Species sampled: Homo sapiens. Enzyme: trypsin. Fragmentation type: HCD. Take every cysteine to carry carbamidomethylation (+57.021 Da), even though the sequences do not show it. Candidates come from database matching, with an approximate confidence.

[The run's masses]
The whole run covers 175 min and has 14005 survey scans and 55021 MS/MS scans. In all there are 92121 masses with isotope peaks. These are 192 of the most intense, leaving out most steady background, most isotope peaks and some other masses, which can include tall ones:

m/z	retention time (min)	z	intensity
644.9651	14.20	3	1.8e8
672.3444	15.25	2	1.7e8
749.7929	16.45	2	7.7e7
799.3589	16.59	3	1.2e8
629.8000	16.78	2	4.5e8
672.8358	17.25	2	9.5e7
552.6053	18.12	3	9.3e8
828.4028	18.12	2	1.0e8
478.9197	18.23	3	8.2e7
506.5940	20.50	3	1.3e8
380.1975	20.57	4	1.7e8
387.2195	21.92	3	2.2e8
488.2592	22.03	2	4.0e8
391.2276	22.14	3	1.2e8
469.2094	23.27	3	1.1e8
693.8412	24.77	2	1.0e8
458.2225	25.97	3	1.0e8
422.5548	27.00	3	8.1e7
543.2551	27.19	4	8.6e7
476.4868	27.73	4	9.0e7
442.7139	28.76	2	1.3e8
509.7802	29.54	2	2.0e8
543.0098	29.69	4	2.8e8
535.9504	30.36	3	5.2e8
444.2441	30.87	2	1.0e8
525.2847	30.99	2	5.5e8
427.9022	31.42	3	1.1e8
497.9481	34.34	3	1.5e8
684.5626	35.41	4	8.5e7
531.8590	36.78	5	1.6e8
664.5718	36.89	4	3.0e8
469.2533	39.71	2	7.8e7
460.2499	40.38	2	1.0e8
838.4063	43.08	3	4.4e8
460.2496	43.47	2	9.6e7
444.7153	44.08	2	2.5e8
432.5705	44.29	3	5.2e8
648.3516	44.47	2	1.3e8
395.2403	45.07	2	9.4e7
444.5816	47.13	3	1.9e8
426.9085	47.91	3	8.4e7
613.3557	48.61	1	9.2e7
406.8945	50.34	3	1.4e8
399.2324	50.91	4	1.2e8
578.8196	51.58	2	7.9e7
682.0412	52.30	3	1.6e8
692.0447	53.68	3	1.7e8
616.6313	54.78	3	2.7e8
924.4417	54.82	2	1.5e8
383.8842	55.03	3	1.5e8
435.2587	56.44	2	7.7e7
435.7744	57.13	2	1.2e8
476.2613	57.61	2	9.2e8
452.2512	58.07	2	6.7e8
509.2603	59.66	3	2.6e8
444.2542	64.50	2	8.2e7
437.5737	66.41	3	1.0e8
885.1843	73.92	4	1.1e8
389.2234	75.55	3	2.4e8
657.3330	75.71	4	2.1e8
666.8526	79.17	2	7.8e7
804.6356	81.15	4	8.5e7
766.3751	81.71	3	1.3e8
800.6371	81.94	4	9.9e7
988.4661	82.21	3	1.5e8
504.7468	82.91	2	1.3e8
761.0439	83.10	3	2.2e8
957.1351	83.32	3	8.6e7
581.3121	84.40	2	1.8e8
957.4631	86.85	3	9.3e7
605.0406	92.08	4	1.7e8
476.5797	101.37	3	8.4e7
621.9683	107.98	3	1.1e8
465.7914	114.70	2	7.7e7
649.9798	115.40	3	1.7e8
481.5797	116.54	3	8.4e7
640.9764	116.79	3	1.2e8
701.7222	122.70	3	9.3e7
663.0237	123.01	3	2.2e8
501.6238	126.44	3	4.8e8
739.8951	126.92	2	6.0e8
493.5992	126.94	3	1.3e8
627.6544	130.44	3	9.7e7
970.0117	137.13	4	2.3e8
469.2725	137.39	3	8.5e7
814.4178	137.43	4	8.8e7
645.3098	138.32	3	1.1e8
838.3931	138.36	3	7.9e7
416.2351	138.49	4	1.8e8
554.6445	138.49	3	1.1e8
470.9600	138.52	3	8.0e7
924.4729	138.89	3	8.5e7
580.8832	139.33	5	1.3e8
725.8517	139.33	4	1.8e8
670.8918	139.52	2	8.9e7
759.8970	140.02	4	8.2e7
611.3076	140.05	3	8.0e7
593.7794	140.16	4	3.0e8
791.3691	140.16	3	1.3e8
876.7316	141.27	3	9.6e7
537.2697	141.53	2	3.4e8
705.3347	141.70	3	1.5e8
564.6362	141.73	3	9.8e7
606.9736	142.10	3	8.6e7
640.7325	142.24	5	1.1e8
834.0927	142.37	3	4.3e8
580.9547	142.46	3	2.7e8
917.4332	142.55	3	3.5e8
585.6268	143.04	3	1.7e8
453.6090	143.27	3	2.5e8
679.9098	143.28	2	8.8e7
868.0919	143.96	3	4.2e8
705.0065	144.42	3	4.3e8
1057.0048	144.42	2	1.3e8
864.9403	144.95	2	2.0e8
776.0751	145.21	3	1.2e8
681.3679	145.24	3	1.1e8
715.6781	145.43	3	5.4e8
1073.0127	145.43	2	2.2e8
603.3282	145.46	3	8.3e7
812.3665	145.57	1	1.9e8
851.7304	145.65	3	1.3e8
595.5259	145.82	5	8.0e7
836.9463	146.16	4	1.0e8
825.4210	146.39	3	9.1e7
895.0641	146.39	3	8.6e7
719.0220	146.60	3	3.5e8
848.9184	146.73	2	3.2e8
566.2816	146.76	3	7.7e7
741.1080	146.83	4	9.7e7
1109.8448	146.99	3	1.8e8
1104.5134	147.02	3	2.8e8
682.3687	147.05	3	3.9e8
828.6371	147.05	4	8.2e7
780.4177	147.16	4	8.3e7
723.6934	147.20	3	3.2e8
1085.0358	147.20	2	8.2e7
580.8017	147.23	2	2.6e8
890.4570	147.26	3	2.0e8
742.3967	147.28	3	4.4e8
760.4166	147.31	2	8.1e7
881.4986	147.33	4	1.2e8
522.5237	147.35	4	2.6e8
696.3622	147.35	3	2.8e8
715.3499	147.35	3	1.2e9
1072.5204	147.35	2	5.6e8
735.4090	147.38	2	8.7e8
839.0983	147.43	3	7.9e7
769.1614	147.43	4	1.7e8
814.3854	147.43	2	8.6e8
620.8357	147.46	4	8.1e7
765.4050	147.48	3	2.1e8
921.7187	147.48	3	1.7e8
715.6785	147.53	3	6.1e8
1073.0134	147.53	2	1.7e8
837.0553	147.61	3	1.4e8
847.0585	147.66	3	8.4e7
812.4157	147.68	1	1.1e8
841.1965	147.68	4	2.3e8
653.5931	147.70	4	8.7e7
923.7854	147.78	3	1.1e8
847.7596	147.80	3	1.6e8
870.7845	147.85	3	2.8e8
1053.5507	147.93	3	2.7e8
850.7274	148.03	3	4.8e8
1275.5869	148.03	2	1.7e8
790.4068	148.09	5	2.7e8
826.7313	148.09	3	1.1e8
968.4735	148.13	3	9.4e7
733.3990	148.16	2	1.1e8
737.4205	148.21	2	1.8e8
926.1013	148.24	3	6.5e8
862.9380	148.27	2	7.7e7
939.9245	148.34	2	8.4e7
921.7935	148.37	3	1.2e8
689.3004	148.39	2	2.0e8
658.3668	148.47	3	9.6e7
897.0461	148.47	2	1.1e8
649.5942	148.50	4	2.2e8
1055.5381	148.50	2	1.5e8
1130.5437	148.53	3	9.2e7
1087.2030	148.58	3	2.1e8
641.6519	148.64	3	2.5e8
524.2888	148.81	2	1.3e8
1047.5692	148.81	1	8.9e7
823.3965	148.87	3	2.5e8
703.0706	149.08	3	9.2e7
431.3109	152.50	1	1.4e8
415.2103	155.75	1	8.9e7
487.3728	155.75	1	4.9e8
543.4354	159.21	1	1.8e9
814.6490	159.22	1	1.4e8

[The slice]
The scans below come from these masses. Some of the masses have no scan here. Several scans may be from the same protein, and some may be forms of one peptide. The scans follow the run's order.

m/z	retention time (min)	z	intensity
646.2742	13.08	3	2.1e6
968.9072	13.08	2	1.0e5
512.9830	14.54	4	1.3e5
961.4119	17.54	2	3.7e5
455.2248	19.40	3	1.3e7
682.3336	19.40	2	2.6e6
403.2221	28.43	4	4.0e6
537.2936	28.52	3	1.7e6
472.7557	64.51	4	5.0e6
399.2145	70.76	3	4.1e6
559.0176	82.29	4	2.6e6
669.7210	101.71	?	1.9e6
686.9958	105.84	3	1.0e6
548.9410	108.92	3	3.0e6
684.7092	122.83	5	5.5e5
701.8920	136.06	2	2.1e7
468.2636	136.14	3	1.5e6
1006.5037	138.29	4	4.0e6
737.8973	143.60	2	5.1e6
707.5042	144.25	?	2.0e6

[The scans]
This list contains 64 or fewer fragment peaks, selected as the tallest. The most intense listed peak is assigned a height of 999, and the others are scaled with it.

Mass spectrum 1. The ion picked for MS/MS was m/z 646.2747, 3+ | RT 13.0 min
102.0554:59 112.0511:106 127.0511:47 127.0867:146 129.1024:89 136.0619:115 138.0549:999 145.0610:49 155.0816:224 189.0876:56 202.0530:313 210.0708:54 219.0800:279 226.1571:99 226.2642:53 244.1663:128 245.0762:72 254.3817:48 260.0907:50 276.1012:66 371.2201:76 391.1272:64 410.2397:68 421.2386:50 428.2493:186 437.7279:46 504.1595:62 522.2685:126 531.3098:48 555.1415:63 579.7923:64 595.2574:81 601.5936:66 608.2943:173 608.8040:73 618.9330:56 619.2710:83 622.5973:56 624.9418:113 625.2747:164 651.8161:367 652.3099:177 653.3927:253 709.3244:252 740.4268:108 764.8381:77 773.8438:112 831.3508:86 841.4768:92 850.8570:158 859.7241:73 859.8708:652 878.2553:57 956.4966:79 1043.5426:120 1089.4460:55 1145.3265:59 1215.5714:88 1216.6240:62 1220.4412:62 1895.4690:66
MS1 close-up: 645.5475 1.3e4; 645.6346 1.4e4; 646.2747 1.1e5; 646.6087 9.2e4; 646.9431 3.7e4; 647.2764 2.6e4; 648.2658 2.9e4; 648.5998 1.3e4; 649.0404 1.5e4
Candidate: AM(ox)GDEDSGDSDTSPKPSPK
How sure: near certain
From: Disks large-associated protein 1 (DLGAP1, O14490)
Ions assigned: 102.0554 is imm. E, 127.0511 is internal SG-18, 129.1024 is y1-18, 145.0610 is internal SG, 155.0816 is b2-64, 189.0876 is internal TS, 219.0800 is b2, 244.1663 is y2, 245.0762 is internal DE, 276.1012 is b3, 391.1272 is b4, 410.2397 is y4-18, 421.2386 is y8(2+), 428.2493 is y4, 522.2685 is y10(2+), 579.7923 is y11(2+), 608.2943 is y12(2+), 622.5973 is y18(3+), 624.9418 is prec-64(3+), 625.2747 is prec-64(3+) iso1, 651.8161 is y13(2+), 653.3927 is y6, 709.3244 is y14(2+), 740.4268 is y7, 764.8381 is y15-18(2+), 773.8438 is y15(2+), 831.3508 is y16(2+), 841.4768 is y8, 850.8570 is y17-18(2+), 859.8708 is y17(2+), 956.4966 is y9, 1043.5426 is y10, 1215.5714 is y12

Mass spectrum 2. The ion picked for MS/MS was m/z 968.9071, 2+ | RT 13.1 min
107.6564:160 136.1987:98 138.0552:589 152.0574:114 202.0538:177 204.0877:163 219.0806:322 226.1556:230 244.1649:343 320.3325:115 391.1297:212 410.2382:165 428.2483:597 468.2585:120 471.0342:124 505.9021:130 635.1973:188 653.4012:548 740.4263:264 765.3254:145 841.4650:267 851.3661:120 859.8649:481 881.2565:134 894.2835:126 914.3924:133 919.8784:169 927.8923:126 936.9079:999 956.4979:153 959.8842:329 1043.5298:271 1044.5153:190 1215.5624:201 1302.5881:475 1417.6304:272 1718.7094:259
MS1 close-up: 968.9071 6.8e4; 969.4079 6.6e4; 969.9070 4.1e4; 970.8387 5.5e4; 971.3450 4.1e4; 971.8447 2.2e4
The same neutral mass as scan 1, in a different charge state and at about the same time. The peaks in common include that scan's y4, y6, y7, y8, y9, y10, y12 and y17(2+).
Candidate: AM(ox)GDEDSGDSDTSPKPSPK
How sure: near certain
From: Disks large-associated protein 1 (DLGAP1, O14490)
Ions assigned: 219.0806 is b2, 226.1556 is y2-18, 244.1649 is y2, 391.1297 is b4, 410.2382 is y4-18, 428.2483 is y4, 635.1973 is b6, 653.4012 is y6, 740.4263 is y7, 765.3254 is y15-17(2+), 841.4650 is y8, 851.3661 is y17-17(2+), 859.8649 is y17(2+), 894.2835 is b9, 936.9079 is prec-64(2+), 956.4979 is y9, 959.8842 is prec-18(2+), 1043.5298 is y10, 1215.5624 is y12, 1302.5881 is y13, 1417.6304 is y14, 1718.7094 is y17

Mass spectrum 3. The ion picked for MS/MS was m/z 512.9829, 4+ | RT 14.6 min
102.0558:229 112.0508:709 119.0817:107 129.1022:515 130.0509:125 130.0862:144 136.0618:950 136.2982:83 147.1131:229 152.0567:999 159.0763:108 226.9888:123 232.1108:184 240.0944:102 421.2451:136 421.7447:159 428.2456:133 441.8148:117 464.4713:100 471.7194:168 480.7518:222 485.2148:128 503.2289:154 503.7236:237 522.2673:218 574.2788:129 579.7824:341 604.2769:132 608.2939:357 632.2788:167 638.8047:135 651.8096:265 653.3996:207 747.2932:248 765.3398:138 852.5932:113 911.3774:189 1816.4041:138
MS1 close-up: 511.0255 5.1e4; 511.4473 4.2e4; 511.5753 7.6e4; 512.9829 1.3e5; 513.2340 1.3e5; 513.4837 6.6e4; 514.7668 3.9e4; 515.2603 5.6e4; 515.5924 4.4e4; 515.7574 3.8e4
Compared with scan 1, this peptide measures about 112.10 Da heavier. Shared peaks include that scan's y4, y6, y8(2+), y10(2+), y11(2+), y12(2+) and y13(2+). Moved by the same mass: that scan's b4 to 503.2289 (b5 here).
Candidate: KAMGDEDSGDSDTSPKPSPK
How sure: near certain
From: Disks large-associated protein 1 (DLGAP1, O14490)
Ions assigned: 102.0558 is imm. E, 129.1022 is y1-18, 130.0862 is y1-17, 147.1131 is y1, 421.2451 is y8(2+), 428.2456 is y4, 485.2148 is b5-18, 503.2289 is b5, 522.2673 is y10(2+), 579.7824 is y11(2+), 604.2769 is a6, 608.2939 is y12(2+), 632.2788 is b6, 651.8096 is y13(2+), 653.3996 is y6, 747.2932 is b7, 765.3398 is y15-17(2+)

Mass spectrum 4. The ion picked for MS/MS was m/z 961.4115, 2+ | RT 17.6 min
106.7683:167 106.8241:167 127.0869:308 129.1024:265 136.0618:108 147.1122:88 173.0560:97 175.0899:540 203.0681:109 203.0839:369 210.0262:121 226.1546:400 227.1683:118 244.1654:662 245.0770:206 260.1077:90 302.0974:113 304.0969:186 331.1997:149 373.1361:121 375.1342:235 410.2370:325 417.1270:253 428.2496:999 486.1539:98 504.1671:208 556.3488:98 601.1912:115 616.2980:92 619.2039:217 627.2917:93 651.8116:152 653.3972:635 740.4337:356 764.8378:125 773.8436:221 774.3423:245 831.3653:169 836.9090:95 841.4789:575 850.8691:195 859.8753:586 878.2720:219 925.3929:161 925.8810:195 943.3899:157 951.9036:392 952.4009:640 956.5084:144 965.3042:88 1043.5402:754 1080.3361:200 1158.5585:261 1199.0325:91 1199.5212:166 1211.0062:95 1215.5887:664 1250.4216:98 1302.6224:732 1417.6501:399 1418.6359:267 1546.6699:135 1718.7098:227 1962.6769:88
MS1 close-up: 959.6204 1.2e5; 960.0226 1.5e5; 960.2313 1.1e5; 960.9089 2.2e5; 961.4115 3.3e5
Candidate: AMGDEDSGDSDTSPKPSPK at M+1
How sure: near certain
From: Disks large-associated protein 1 (DLGAP1, O14490)
Ions assigned: 129.1024 is y1-18, 147.1122 is y1, 173.0560 is internal GD, 175.0899 is a2, 203.0681 is internal DS, 203.0839 is b2, 226.1546 is y2-18, 244.1654 is y2, 245.0770 is internal DE, 260.1077 is b3, 302.0974 is internal GDE, 304.0969 is internal MGD, 331.1997 is y3, 375.1342 is b4, 410.2370 is y4-18, 417.1270 is internal GDED, 428.2496 is y4, 504.1671 is b5, 556.3488 is y5, 601.1912 is b6-18, 619.2039 is b6, 651.8116 is y13(2+), 653.3972 is y6, 740.4337 is y7, 764.8378 is y15-18(2+), 773.8436 is y15(2+), 774.3423 is y15(2+) iso1, 831.3653 is y16(2+), 841.4789 is y8, 850.8691 is y17-18(2+), 859.8753 is y17(2+), 878.2720 is b9, 925.3929 is y18(2+), 951.9036 is prec-18(2+), 952.4009 is prec-17(2+), 956.5084 is y9, 965.3042 is b10, 1043.5402 is y10, 1080.3361 is b11, 1158.5585 is y11, 1215.5887 is y12, 1250.4216 is b13-18, 1302.6224 is y13, 1417.6501 is y14, 1546.6699 is y15, 1718.7098 is y17

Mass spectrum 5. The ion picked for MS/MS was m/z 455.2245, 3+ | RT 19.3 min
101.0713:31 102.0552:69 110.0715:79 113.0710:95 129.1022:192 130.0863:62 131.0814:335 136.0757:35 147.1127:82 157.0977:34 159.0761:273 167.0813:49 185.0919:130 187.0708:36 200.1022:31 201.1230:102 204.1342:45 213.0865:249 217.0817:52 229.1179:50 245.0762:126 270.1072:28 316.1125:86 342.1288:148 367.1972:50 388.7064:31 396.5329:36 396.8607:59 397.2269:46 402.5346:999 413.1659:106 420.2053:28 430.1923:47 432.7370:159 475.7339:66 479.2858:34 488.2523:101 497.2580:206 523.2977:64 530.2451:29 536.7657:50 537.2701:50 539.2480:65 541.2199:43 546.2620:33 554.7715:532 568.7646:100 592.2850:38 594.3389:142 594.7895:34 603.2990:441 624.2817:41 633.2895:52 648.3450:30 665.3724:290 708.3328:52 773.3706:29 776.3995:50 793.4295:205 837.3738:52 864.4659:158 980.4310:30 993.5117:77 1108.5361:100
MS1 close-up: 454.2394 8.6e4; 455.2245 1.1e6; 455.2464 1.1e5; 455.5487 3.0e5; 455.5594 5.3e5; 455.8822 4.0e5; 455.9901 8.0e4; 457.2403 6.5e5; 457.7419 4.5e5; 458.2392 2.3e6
Candidate: ASPDEAQAARYGK
How sure: near certain
From: Disks large-associated protein 1 (DLGAP1, O14490)
Ions assigned: 101.0713 is imm. Q, 102.0552 is imm. E, 129.1022 is y1-18, 130.0863 is y1-17, 131.0814 is a2, 136.0757 is imm. Y, 147.1127 is y1, 157.0977 is internal SP-28, 159.0761 is b2, 167.0813 is internal SP-18, 185.0919 is internal SP, 200.1022 is internal AQ, 204.1342 is y2, 213.0865 is internal PD, 217.0817 is internal DE-28, 245.0762 is internal DE, 316.1125 is internal DEA, 342.1288 is internal PDE, 367.1972 is y3, 388.7064 is y7-17(2+), 402.5346 is y11(3+), 413.1659 is internal PDEA, 432.7370 is y8(2+), 488.2523 is y9-18(2+), 497.2580 is y9(2+), 523.2977 is y4, 546.2620 is y10-17(2+), 554.7715 is y10(2+), 594.3389 is y5, 594.7895 is y11-17(2+), 603.2990 is y11(2+), 648.3450 is y6-17, 665.3724 is y6, 776.3995 is y7-17, 793.4295 is y7, 864.4659 is y8, 993.5117 is y9, 1108.5361 is y10

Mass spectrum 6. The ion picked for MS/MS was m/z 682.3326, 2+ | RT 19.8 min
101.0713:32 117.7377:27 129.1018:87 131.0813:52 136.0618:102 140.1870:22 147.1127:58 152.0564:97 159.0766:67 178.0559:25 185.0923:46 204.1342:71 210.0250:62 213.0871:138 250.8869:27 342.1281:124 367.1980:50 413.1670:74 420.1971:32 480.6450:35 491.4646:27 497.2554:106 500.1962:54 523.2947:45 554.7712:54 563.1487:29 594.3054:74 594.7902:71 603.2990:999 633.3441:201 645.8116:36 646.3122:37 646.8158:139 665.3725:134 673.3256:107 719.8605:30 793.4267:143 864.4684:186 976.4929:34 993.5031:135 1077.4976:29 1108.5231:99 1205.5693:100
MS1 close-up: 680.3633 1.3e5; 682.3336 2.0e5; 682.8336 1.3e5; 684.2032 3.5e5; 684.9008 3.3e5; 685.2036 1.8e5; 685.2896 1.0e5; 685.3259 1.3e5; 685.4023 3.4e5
The same neutral mass as scan 5, at another charge. The peaks in common include scan 5's y6, y7, y8, y9, y9(2+), y10, y10(2+) and y11(2+).
Candidate: ASPDEAQAARYGK
How sure: near certain
From: Disks large-associated protein 1 (DLGAP1, O14490)
Ions assigned: 101.0713 is imm. Q, 129.1018 is y1-18, 131.0813 is a2, 147.1127 is y1, 159.0766 is b2, 185.0923 is internal SP, 204.1342 is y2, 213.0871 is internal PD, 342.1281 is internal PDE, 367.1980 is y3, 413.1670 is internal PDEA, 497.2554 is y9(2+), 500.1962 is b5, 523.2947 is y4, 554.7712 is y10(2+), 594.7902 is y11-17(2+), 603.2990 is y11(2+), 646.8158 is y12(2+), 665.3725 is y6, 673.3256 is prec-18(2+), 793.4267 is y7, 864.4684 is y8, 976.4929 is y9-17, 993.5031 is y9, 1108.5231 is y10, 1205.5693 is y11

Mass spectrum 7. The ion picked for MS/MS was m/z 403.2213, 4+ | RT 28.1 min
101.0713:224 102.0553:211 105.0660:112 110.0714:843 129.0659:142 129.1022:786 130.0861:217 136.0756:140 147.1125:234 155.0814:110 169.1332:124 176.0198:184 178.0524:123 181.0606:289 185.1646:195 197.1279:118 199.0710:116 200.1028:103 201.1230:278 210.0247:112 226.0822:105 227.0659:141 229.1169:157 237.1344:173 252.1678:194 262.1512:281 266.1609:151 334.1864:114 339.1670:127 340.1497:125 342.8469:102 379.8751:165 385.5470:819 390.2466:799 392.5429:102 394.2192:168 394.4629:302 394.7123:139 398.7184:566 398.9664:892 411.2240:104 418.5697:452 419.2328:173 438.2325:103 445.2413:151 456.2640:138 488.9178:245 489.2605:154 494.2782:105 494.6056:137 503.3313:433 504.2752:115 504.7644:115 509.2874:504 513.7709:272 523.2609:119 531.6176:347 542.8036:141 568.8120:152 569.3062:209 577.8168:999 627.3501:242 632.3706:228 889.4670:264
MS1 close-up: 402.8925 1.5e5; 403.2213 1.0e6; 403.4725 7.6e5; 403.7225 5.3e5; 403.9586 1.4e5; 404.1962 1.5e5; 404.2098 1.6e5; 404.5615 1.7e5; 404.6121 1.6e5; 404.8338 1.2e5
Candidate: QDLVHKEQELSRK
How sure: near certain
From: F-box only protein 41 (FBXO41, Q8TF61)
Ions assigned: 101.0713 is a1, 102.0553 is imm. E, 110.0714 is imm. H, 129.1022 is y1-18, 130.0861 is y1-17, 147.1125 is y1, 201.1230 is internal LS, 226.0822 is b2-18, 227.0659 is b2-17, 229.1169 is internal DL, 237.1344 is internal VH, 252.1678 is y4(2+), 266.1609 is internal HK, 339.1670 is b3-18, 340.1497 is b3-17, 385.5470 is y9(3+), 390.2466 is y3, 398.7184 is prec-18(4+), 398.9664 is prec-17(4+), 418.5697 is y10(3+), 438.2325 is b4-18, 445.2413 is y7(2+), 456.2640 is y11(3+), 494.6056 is y12(3+), 503.3313 is y4, 509.2874 is y8(2+), 523.2609 is internal HKEQ, 568.8120 is y9-18(2+), 569.3062 is y9-17(2+), 577.8168 is y9(2+), 627.3501 is y10(2+), 632.3706 is y5, 889.4670 is y7

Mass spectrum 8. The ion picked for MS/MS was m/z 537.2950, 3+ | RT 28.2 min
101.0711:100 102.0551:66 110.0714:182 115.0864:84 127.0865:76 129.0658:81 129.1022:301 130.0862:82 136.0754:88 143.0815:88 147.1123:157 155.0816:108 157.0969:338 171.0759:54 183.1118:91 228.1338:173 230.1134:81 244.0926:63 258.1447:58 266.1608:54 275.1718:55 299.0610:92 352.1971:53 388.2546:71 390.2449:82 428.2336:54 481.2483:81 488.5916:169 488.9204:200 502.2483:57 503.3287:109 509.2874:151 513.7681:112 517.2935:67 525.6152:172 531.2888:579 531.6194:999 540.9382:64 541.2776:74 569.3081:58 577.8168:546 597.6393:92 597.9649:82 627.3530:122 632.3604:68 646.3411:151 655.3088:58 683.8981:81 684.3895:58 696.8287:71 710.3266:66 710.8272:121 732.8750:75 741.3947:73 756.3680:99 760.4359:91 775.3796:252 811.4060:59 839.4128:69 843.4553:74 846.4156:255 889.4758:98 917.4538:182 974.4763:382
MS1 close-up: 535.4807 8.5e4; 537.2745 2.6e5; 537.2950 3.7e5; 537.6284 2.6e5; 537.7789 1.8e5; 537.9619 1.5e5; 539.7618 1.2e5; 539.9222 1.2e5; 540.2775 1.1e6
The same neutral mass as scan 7, at another charge and at about the same time. Recurring here: that scan's y1, y3, y4, y5, y7, y8(2+), y9(2+) and y10(2+).
Candidate: QDLVHKEQELSRK
How sure: near certain
From: F-box only protein 41 (FBXO41, Q8TF61)
Ions assigned: 101.0711 is a1, 102.0551 is imm. E, 110.0714 is imm. H, 129.1022 is y1-18, 130.0862 is y1-17, 147.1123 is y1, 244.0926 is b2, 258.1447 is internal KE, 266.1608 is internal HK, 352.1971 is b6-18(2+), 390.2449 is y3, 481.2483 is b8-17(2+), 503.3287 is y4, 509.2874 is y8(2+), 531.2888 is prec-18(3+), 531.6194 is prec-17(3+), 569.3081 is y9-17(2+), 577.8168 is y9(2+), 627.3530 is y10(2+), 632.3604 is y5, 683.8981 is y11(2+), 741.3947 is y12(2+), 760.4359 is y6, 889.4758 is y7

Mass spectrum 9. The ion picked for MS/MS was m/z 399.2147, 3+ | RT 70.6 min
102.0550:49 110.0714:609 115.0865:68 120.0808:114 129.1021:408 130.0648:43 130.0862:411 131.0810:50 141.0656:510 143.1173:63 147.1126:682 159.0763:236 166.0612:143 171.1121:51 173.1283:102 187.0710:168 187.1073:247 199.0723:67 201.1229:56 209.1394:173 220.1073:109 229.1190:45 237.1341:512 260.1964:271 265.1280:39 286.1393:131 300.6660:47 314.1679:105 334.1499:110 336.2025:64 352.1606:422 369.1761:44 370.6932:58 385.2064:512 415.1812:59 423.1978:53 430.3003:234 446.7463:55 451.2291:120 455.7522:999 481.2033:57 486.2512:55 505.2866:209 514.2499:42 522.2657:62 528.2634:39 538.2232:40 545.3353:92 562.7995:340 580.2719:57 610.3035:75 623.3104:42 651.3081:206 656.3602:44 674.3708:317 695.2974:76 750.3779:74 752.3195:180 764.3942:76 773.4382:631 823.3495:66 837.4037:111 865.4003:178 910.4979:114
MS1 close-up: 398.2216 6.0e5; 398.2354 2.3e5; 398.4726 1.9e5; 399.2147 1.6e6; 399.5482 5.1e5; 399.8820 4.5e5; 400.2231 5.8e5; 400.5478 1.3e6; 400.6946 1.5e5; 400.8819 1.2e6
Candidate: ADVHVEDGLIK
How sure: near certain
From: Dihydropyrimidinase-related protein 4 (DPYSL4, O14531)
Ions assigned: 102.0550 is imm. E, 110.0714 is imm. H, 129.1021 is y1-18, 130.0862 is y1-17, 143.1173 is internal GL-28, 147.1126 is y1, 159.0763 is a2, 171.1121 is internal GL, 187.0710 is b2, 201.1229 is internal VE-28, 209.1394 is internal VH-28, 229.1190 is internal VE, 237.1341 is internal VH, 260.1964 is y2, 286.1393 is b3, 336.2025 is internal VHV, 352.1606 is internal DVH, 415.1812 is internal EDGL, 423.1978 is b4, 430.3003 is y4, 446.7463 is y8-18(2+), 451.2291 is internal DVHV, 455.7522 is y8(2+), 481.2033 is internal HVED, 505.2866 is y9(2+), 522.2657 is b5, 562.7995 is y10(2+), 623.3104 is a6, 651.3081 is b6, 656.3602 is y6-18, 674.3708 is y6, 773.4382 is y7, 823.3495 is b8, 910.4979 is y8

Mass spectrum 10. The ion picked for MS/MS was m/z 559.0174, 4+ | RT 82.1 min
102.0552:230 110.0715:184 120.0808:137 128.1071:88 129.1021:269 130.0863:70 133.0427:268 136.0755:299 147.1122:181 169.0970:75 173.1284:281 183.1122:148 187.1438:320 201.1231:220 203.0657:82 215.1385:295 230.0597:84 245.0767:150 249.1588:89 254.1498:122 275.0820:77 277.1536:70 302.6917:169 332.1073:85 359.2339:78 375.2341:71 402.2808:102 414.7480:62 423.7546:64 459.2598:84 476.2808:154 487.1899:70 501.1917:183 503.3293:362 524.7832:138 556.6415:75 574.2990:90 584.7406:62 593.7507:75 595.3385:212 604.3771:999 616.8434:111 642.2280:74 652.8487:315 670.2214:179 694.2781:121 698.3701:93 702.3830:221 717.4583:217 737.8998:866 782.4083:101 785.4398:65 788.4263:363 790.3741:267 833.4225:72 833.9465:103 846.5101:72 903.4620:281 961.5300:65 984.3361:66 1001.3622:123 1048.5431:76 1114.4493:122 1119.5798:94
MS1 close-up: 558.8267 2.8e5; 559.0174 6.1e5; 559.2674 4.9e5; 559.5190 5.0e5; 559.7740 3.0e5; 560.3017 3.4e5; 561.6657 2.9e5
Candidate: CNEEHPAYLASDEITTVRK
How sure: near certain
From: Dynamin-like GTPase OPA1, mitochondrial (OPA1, O60313)
Ions assigned: 102.0552 is imm. E, 110.0715 is imm. H, 129.1021 is y1-18, 130.0863 is y1-17, 133.0427 is a1, 136.0755 is imm. Y, 147.1122 is y1, 169.0970 is internal PA, 173.1284 is internal TV-28, 183.1122 is internal TV-18, 187.1438 is internal IT-28, 201.1231 is internal TV, 203.0657 is internal SD, 215.1385 is internal IT, 245.0767 is internal DE, 249.1588 is internal YL-28, 275.0820 is b2, 277.1536 is internal YL, 302.6917 is y5(2+), 332.1073 is internal SDE, 359.2339 is y6(2+), 402.2808 is y3, 414.7480 is y7-18(2+), 423.7546 is y7(2+), 501.1917 is b8(2+), 503.3293 is y4, 524.7832 is y9(2+), 584.7406 is b10-17(2+), 604.3771 is y5, 616.8434 is y11(2+), 642.2280 is a5, 670.2214 is b5, 694.2781 is b12(2+), 698.3701 is y12(2+), 717.4583 is y6, 782.4083 is y14(2+), 846.5101 is y7, 961.5300 is y8, 984.3361 is b8-17, 1001.3622 is b8, 1048.5431 is y9, 1114.4493 is b9, 1119.5798 is y10

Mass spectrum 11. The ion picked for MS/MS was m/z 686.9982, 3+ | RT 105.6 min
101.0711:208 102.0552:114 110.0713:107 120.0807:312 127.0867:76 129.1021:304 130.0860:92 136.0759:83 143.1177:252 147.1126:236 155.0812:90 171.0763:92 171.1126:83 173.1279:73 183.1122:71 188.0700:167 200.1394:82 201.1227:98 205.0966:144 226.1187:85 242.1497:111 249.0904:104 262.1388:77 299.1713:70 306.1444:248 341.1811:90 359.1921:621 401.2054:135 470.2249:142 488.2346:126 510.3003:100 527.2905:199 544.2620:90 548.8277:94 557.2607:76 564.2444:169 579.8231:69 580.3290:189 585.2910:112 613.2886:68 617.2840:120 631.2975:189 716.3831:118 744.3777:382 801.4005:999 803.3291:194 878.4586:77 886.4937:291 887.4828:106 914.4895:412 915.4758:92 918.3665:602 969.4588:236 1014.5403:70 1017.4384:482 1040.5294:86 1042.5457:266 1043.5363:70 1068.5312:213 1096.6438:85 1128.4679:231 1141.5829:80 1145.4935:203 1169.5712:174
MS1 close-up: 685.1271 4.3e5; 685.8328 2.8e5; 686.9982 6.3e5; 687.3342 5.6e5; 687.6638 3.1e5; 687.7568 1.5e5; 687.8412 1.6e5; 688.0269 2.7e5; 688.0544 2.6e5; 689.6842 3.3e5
Candidate: NRCLSIGIQVDDAEEPDK
How sure: near certain
From: Disks large-associated protein 1 (DLGAP1, O14490)
Ions assigned: 101.0711 is imm. Q, 102.0552 is imm. E, 129.1021 is y1-18, 130.0860 is y1-17, 143.1177 is internal IG-28, 147.1126 is y1, 171.1126 is internal IG, 173.1279 is internal LS-28, 183.1122 is internal LS-18, 201.1227 is internal LS, 242.1497 is internal IQ, 262.1388 is y2, 299.1713 is internal GIQ, 341.1811 is y3-18, 359.1921 is y3, 401.2054 is b7(2+), 470.2249 is y4-18, 488.2346 is y4, 544.2620 is b4, 564.2444 is y10-18(2+), 613.2886 is b5-18, 617.2840 is y5, 631.2975 is b5, 716.3831 is a6, 744.3777 is b6, 801.4005 is b7, 886.4937 is a8, 914.4895 is b8, 918.3665 is y8, 1017.4384 is y9, 1042.5457 is b9, 1128.4679 is y10-17, 1145.4935 is y10

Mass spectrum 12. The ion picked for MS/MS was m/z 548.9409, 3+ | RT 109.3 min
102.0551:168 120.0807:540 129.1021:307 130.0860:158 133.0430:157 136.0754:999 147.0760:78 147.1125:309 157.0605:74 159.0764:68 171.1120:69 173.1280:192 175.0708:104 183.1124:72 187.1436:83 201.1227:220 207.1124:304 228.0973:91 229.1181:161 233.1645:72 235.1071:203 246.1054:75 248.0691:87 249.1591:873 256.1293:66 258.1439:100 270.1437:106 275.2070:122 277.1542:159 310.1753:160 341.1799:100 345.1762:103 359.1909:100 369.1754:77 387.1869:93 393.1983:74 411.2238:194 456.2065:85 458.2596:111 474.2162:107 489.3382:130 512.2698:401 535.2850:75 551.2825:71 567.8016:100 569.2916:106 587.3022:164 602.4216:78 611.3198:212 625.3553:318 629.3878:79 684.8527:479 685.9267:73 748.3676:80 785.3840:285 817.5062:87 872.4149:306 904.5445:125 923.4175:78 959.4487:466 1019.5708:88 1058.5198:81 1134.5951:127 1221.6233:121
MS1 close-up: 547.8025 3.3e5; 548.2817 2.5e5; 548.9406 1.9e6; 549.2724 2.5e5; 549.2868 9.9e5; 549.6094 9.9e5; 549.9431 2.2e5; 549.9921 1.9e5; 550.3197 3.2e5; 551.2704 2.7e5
Candidate: LSSAVEVSSCITTYK
How sure: near certain
From: a variant or close relative of Disks large-associated protein 1 (DLGAP1, O14490)
Ions assigned: 102.0551 is imm. E, 129.1021 is y1-18, 130.0860 is y1-17, 133.0430 is imm. C(cam), 136.0754 is imm. Y, 147.0760 is y2-17(2+), 147.1125 is y1, 157.0605 is internal SS-18, 159.0764 is internal SA, 171.1120 is internal AV, 173.1280 is a2, 175.0708 is internal SS, 183.1124 is b2-18, 201.1227 is b2, 228.0973 is internal SSA-18, 229.1181 is internal VE, 246.1054 is internal SSA, 248.0691 is internal SC, 258.1439 is internal SAV, 270.1437 is b3-18, 310.1753 is y2, 341.1799 is b4-18, 345.1762 is internal SSAV, 359.1909 is b4, 387.1869 is internal SAVE, 393.1983 is y6(2+), 411.2238 is y3, 458.2596 is b5, 512.2698 is y4, 569.2916 is b6-18, 587.3022 is b6, 625.3553 is y5, 785.3840 is y6, 872.4149 is y7, 959.4487 is y8, 1058.5198 is y9

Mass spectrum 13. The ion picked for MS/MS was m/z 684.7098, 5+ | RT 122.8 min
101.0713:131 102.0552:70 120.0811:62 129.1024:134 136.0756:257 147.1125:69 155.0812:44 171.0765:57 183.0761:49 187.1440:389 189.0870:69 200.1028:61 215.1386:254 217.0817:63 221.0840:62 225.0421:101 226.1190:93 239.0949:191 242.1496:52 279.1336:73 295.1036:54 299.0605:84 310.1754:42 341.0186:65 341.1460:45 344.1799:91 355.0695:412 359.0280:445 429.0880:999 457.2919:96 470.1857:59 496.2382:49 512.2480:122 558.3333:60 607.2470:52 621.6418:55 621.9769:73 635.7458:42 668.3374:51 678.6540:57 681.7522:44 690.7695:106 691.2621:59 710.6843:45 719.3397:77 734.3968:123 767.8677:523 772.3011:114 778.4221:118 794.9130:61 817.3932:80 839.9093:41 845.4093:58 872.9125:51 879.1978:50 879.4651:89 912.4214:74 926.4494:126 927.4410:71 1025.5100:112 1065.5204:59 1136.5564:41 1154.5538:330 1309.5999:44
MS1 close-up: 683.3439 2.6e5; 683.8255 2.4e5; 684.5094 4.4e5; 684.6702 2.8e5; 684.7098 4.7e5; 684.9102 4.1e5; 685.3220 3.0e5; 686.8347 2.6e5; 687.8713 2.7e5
Candidate: SESCQQERSCQYLQVPQDEWTGYTPRGK at M+2
How sure: very likely
From: Disks large-associated protein 1 (DLGAP1, O14490)
Ions assigned: 101.0713 is imm. Q, 102.0552 is imm. E, 129.1024 is y1-18, 136.0756 is imm. Y, 147.1125 is y1, 189.0870 is a2, 217.0817 is b2, 341.1460 is internal PQD, 457.2919 is y4, 470.1857 is internal PQDE, 512.2480 is y13(3+), 558.3333 is y5, 681.7522 is b11-18(2+), 690.7695 is b11(2+), 719.3397 is y12(2+), 767.8677 is y13(2+), 772.3011 is b12(2+), 778.4221 is y7, 817.3932 is y14(2+), 872.9125 is y15-17(2+), 879.4651 is y8, 1154.5538 is y19-18(2+), 1309.5999 is y11

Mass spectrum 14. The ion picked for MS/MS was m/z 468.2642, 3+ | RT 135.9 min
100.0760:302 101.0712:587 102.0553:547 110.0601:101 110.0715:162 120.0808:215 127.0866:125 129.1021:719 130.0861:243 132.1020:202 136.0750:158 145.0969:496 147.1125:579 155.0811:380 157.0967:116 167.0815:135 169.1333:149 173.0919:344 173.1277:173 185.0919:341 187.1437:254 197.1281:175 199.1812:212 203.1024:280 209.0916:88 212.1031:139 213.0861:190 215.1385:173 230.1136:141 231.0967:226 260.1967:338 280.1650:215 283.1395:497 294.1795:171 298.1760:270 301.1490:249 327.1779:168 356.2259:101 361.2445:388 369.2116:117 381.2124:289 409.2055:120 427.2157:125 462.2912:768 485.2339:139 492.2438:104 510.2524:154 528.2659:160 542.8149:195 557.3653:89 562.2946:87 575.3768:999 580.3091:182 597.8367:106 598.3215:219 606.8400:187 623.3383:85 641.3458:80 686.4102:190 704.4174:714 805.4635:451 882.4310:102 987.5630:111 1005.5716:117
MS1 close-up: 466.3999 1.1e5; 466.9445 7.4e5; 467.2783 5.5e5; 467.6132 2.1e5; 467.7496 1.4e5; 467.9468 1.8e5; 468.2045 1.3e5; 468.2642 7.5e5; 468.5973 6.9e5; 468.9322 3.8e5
Candidate: ATQPSLTELTTLK
How sure: near certain
From: Disks large-associated protein 1 (DLGAP1, O14490)
Ions assigned: 101.0712 is imm. Q, 102.0553 is imm. E, 129.1021 is y1-18, 130.0861 is y1-17, 145.0969 is a2, 147.1125 is y1, 155.0811 is b2-18, 157.0967 is internal PS-28, 167.0815 is internal PS-18, 173.0919 is b2, 185.0919 is internal PS, 187.1437 is internal LT-28, 197.1281 is internal LT-18, 203.1024 is internal TT, 212.1031 is internal TQ-18, 213.0861 is internal TE-18, 215.1385 is internal LT, 230.1136 is internal TQ, 231.0967 is internal TE, 260.1967 is y2, 280.1650 is internal PSL-18, 283.1395 is b3-18, 298.1760 is internal PSL, 301.1490 is b3, 361.2445 is y3, 462.2912 is y4, 485.2339 is b5, 528.2659 is internal PSLTE, 542.8149 is y10-18(2+), 557.3653 is y5-18, 575.3768 is y5, 580.3091 is b6-18, 598.3215 is b6, 606.8400 is y11-18(2+), 641.3458 is internal PSLTEL, 686.4102 is y6-18, 704.4174 is y6, 805.4635 is y7, 987.5630 is y9-18, 1005.5716 is y9

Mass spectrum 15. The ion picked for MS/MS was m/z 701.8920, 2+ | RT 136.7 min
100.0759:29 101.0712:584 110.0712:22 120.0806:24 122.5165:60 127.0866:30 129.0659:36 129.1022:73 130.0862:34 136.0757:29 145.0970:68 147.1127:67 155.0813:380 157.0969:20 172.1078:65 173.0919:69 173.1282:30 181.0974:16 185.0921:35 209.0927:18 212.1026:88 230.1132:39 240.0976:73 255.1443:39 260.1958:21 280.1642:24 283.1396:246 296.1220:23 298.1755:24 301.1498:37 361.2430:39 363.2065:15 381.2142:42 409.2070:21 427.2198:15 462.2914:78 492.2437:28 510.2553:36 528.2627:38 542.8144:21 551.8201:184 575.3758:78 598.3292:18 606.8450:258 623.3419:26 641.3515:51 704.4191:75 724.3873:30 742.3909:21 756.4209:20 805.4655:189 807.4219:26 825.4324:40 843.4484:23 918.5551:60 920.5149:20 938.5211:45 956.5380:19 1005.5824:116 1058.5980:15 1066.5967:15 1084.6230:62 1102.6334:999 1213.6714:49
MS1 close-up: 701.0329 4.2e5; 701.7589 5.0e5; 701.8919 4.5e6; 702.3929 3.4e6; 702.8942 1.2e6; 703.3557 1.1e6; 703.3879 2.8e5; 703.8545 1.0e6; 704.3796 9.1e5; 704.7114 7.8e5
The same neutral mass as scan 14, at another charge. Recurring here: scan 14's y1, y2, y3, y4, y5, y6, y7 and y9.
Candidate: ATQPSLTELTTLK
How sure: near certain
From: Disks large-associated protein 1 (DLGAP1, O14490)
Ions assigned: 101.0712 is imm. Q, 129.1022 is y1-18, 130.0862 is y1-17, 145.0970 is a2, 147.1127 is y1, 155.0813 is b2-18, 157.0969 is internal PS-28, 173.0919 is b2, 185.0921 is internal PS, 212.1026 is internal TQ-18, 230.1132 is internal TQ, 260.1958 is y2, 280.1642 is internal PSL-18, 283.1396 is b3-18, 298.1755 is internal PSL, 301.1498 is b3, 361.2430 is y3, 462.2914 is y4, 528.2627 is internal PSLTE, 542.8144 is y10-18(2+), 551.8201 is y10(2+), 575.3758 is y5, 606.8450 is y11-18(2+), 641.3515 is internal PSLTEL, 704.4191 is y6, 805.4655 is y7, 918.5551 is y8, 1005.5824 is y9, 1084.6230 is y10-18, 1102.6334 is y10, 1213.6714 is y11-17

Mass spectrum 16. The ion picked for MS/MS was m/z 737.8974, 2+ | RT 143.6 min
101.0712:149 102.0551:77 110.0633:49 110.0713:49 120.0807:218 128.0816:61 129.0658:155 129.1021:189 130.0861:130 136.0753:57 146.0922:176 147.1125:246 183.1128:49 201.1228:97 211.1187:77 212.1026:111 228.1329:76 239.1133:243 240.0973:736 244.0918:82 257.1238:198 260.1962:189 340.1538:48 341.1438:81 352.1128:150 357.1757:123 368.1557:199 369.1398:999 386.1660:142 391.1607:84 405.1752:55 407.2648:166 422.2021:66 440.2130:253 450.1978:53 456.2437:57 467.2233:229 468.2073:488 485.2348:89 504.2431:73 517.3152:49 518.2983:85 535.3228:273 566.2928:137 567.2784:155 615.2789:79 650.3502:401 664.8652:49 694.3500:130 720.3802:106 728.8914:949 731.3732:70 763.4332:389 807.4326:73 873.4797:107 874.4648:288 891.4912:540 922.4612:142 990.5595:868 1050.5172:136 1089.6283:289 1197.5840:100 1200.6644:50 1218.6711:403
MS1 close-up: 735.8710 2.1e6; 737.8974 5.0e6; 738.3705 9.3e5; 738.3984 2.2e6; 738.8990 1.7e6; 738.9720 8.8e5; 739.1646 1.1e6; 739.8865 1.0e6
Candidate: QQEVVQIDQFLK
How sure: near certain
From: F-box only protein 41 (FBXO41, Q8TF61)
Ions assigned: 101.0712 is a1, 102.0551 is imm. E, 120.0807 is imm. F, 129.1021 is y1-18, 130.0861 is y1-17, 147.1125 is y1, 228.1329 is internal VQ, 239.1133 is b2-18, 240.0973 is b2-17, 244.0918 is internal DQ, 257.1238 is b2, 260.1962 is y2, 357.1757 is internal QEV, 368.1557 is b3-18, 369.1398 is b3-17, 386.1660 is b3, 391.1607 is internal DQF, 407.2648 is y3, 456.2437 is internal QEVV, 467.2233 is b4-18, 468.2073 is b4-17, 485.2348 is b4, 504.2431 is internal IDQF, 517.3152 is y4-18, 518.2983 is y4-17, 535.3228 is y4, 566.2928 is b5-18, 567.2784 is b5-17, 650.3502 is y5, 664.8652 is y11-18(2+), 694.3500 is b6-18, 728.8914 is prec-18(2+), 763.4332 is y6, 807.4326 is b7-18, 873.4797 is y7-18, 874.4648 is y7-17, 891.4912 is y7, 922.4612 is b8-18, 990.5595 is y8, 1050.5172 is b9-18, 1089.6283 is y9, 1197.5840 is b10-18, 1200.6644 is y10-18, 1218.6711 is y10

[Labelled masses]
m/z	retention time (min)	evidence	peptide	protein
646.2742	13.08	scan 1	AM(ox)GDEDSGDSDTSPKPSPK	DLGAP1
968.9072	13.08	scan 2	AM(ox)GDEDSGDSDTSPKPSPK	DLGAP1
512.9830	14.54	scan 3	KAMGDEDSGDSDTSPKPSPK	DLGAP1
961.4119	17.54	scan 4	AMGDEDSGDSDTSPKPSPK at M+1	DLGAP1
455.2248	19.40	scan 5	ASPDEAQAARYGK	DLGAP1
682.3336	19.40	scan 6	ASPDEAQAARYGK	DLGAP1
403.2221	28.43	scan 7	QDLVHKEQELSRK	FBXO41
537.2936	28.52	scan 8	QDLVHKEQELSRK	FBXO41
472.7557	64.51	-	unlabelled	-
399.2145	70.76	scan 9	ADVHVEDGLIK	DPYSL4
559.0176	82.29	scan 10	CNEEHPAYLASDEITTVRK	OPA1
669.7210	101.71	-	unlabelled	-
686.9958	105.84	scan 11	NRCLSIGIQVDDAEEPDK	DLGAP1
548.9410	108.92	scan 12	LSSAVEVSSCITTYK	a variant or close relative of DLGAP1
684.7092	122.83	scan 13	SESCQQERSCQYLQVPQDEWTGYTPRGK at M+2	DLGAP1
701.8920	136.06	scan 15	ATQPSLTELTTLK	DLGAP1
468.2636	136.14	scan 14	ATQPSLTELTTLK	DLGAP1
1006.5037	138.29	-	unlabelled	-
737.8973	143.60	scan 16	QQEVVQIDQFLK	FBXO41
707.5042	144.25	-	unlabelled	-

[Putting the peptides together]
- Scans 1, 2, 3, 4, 5, 6, 11, 12, 13, 14 and 15: 7 peptides of Disks large-associated protein 1 (DLGAP1, O14490) or of its close relatives.
- Scans 7, 8 and 16: 2 peptides of F-box only protein 41 (FBXO41, Q8TF61). These scans cover residues 288-312 of its 875 residues.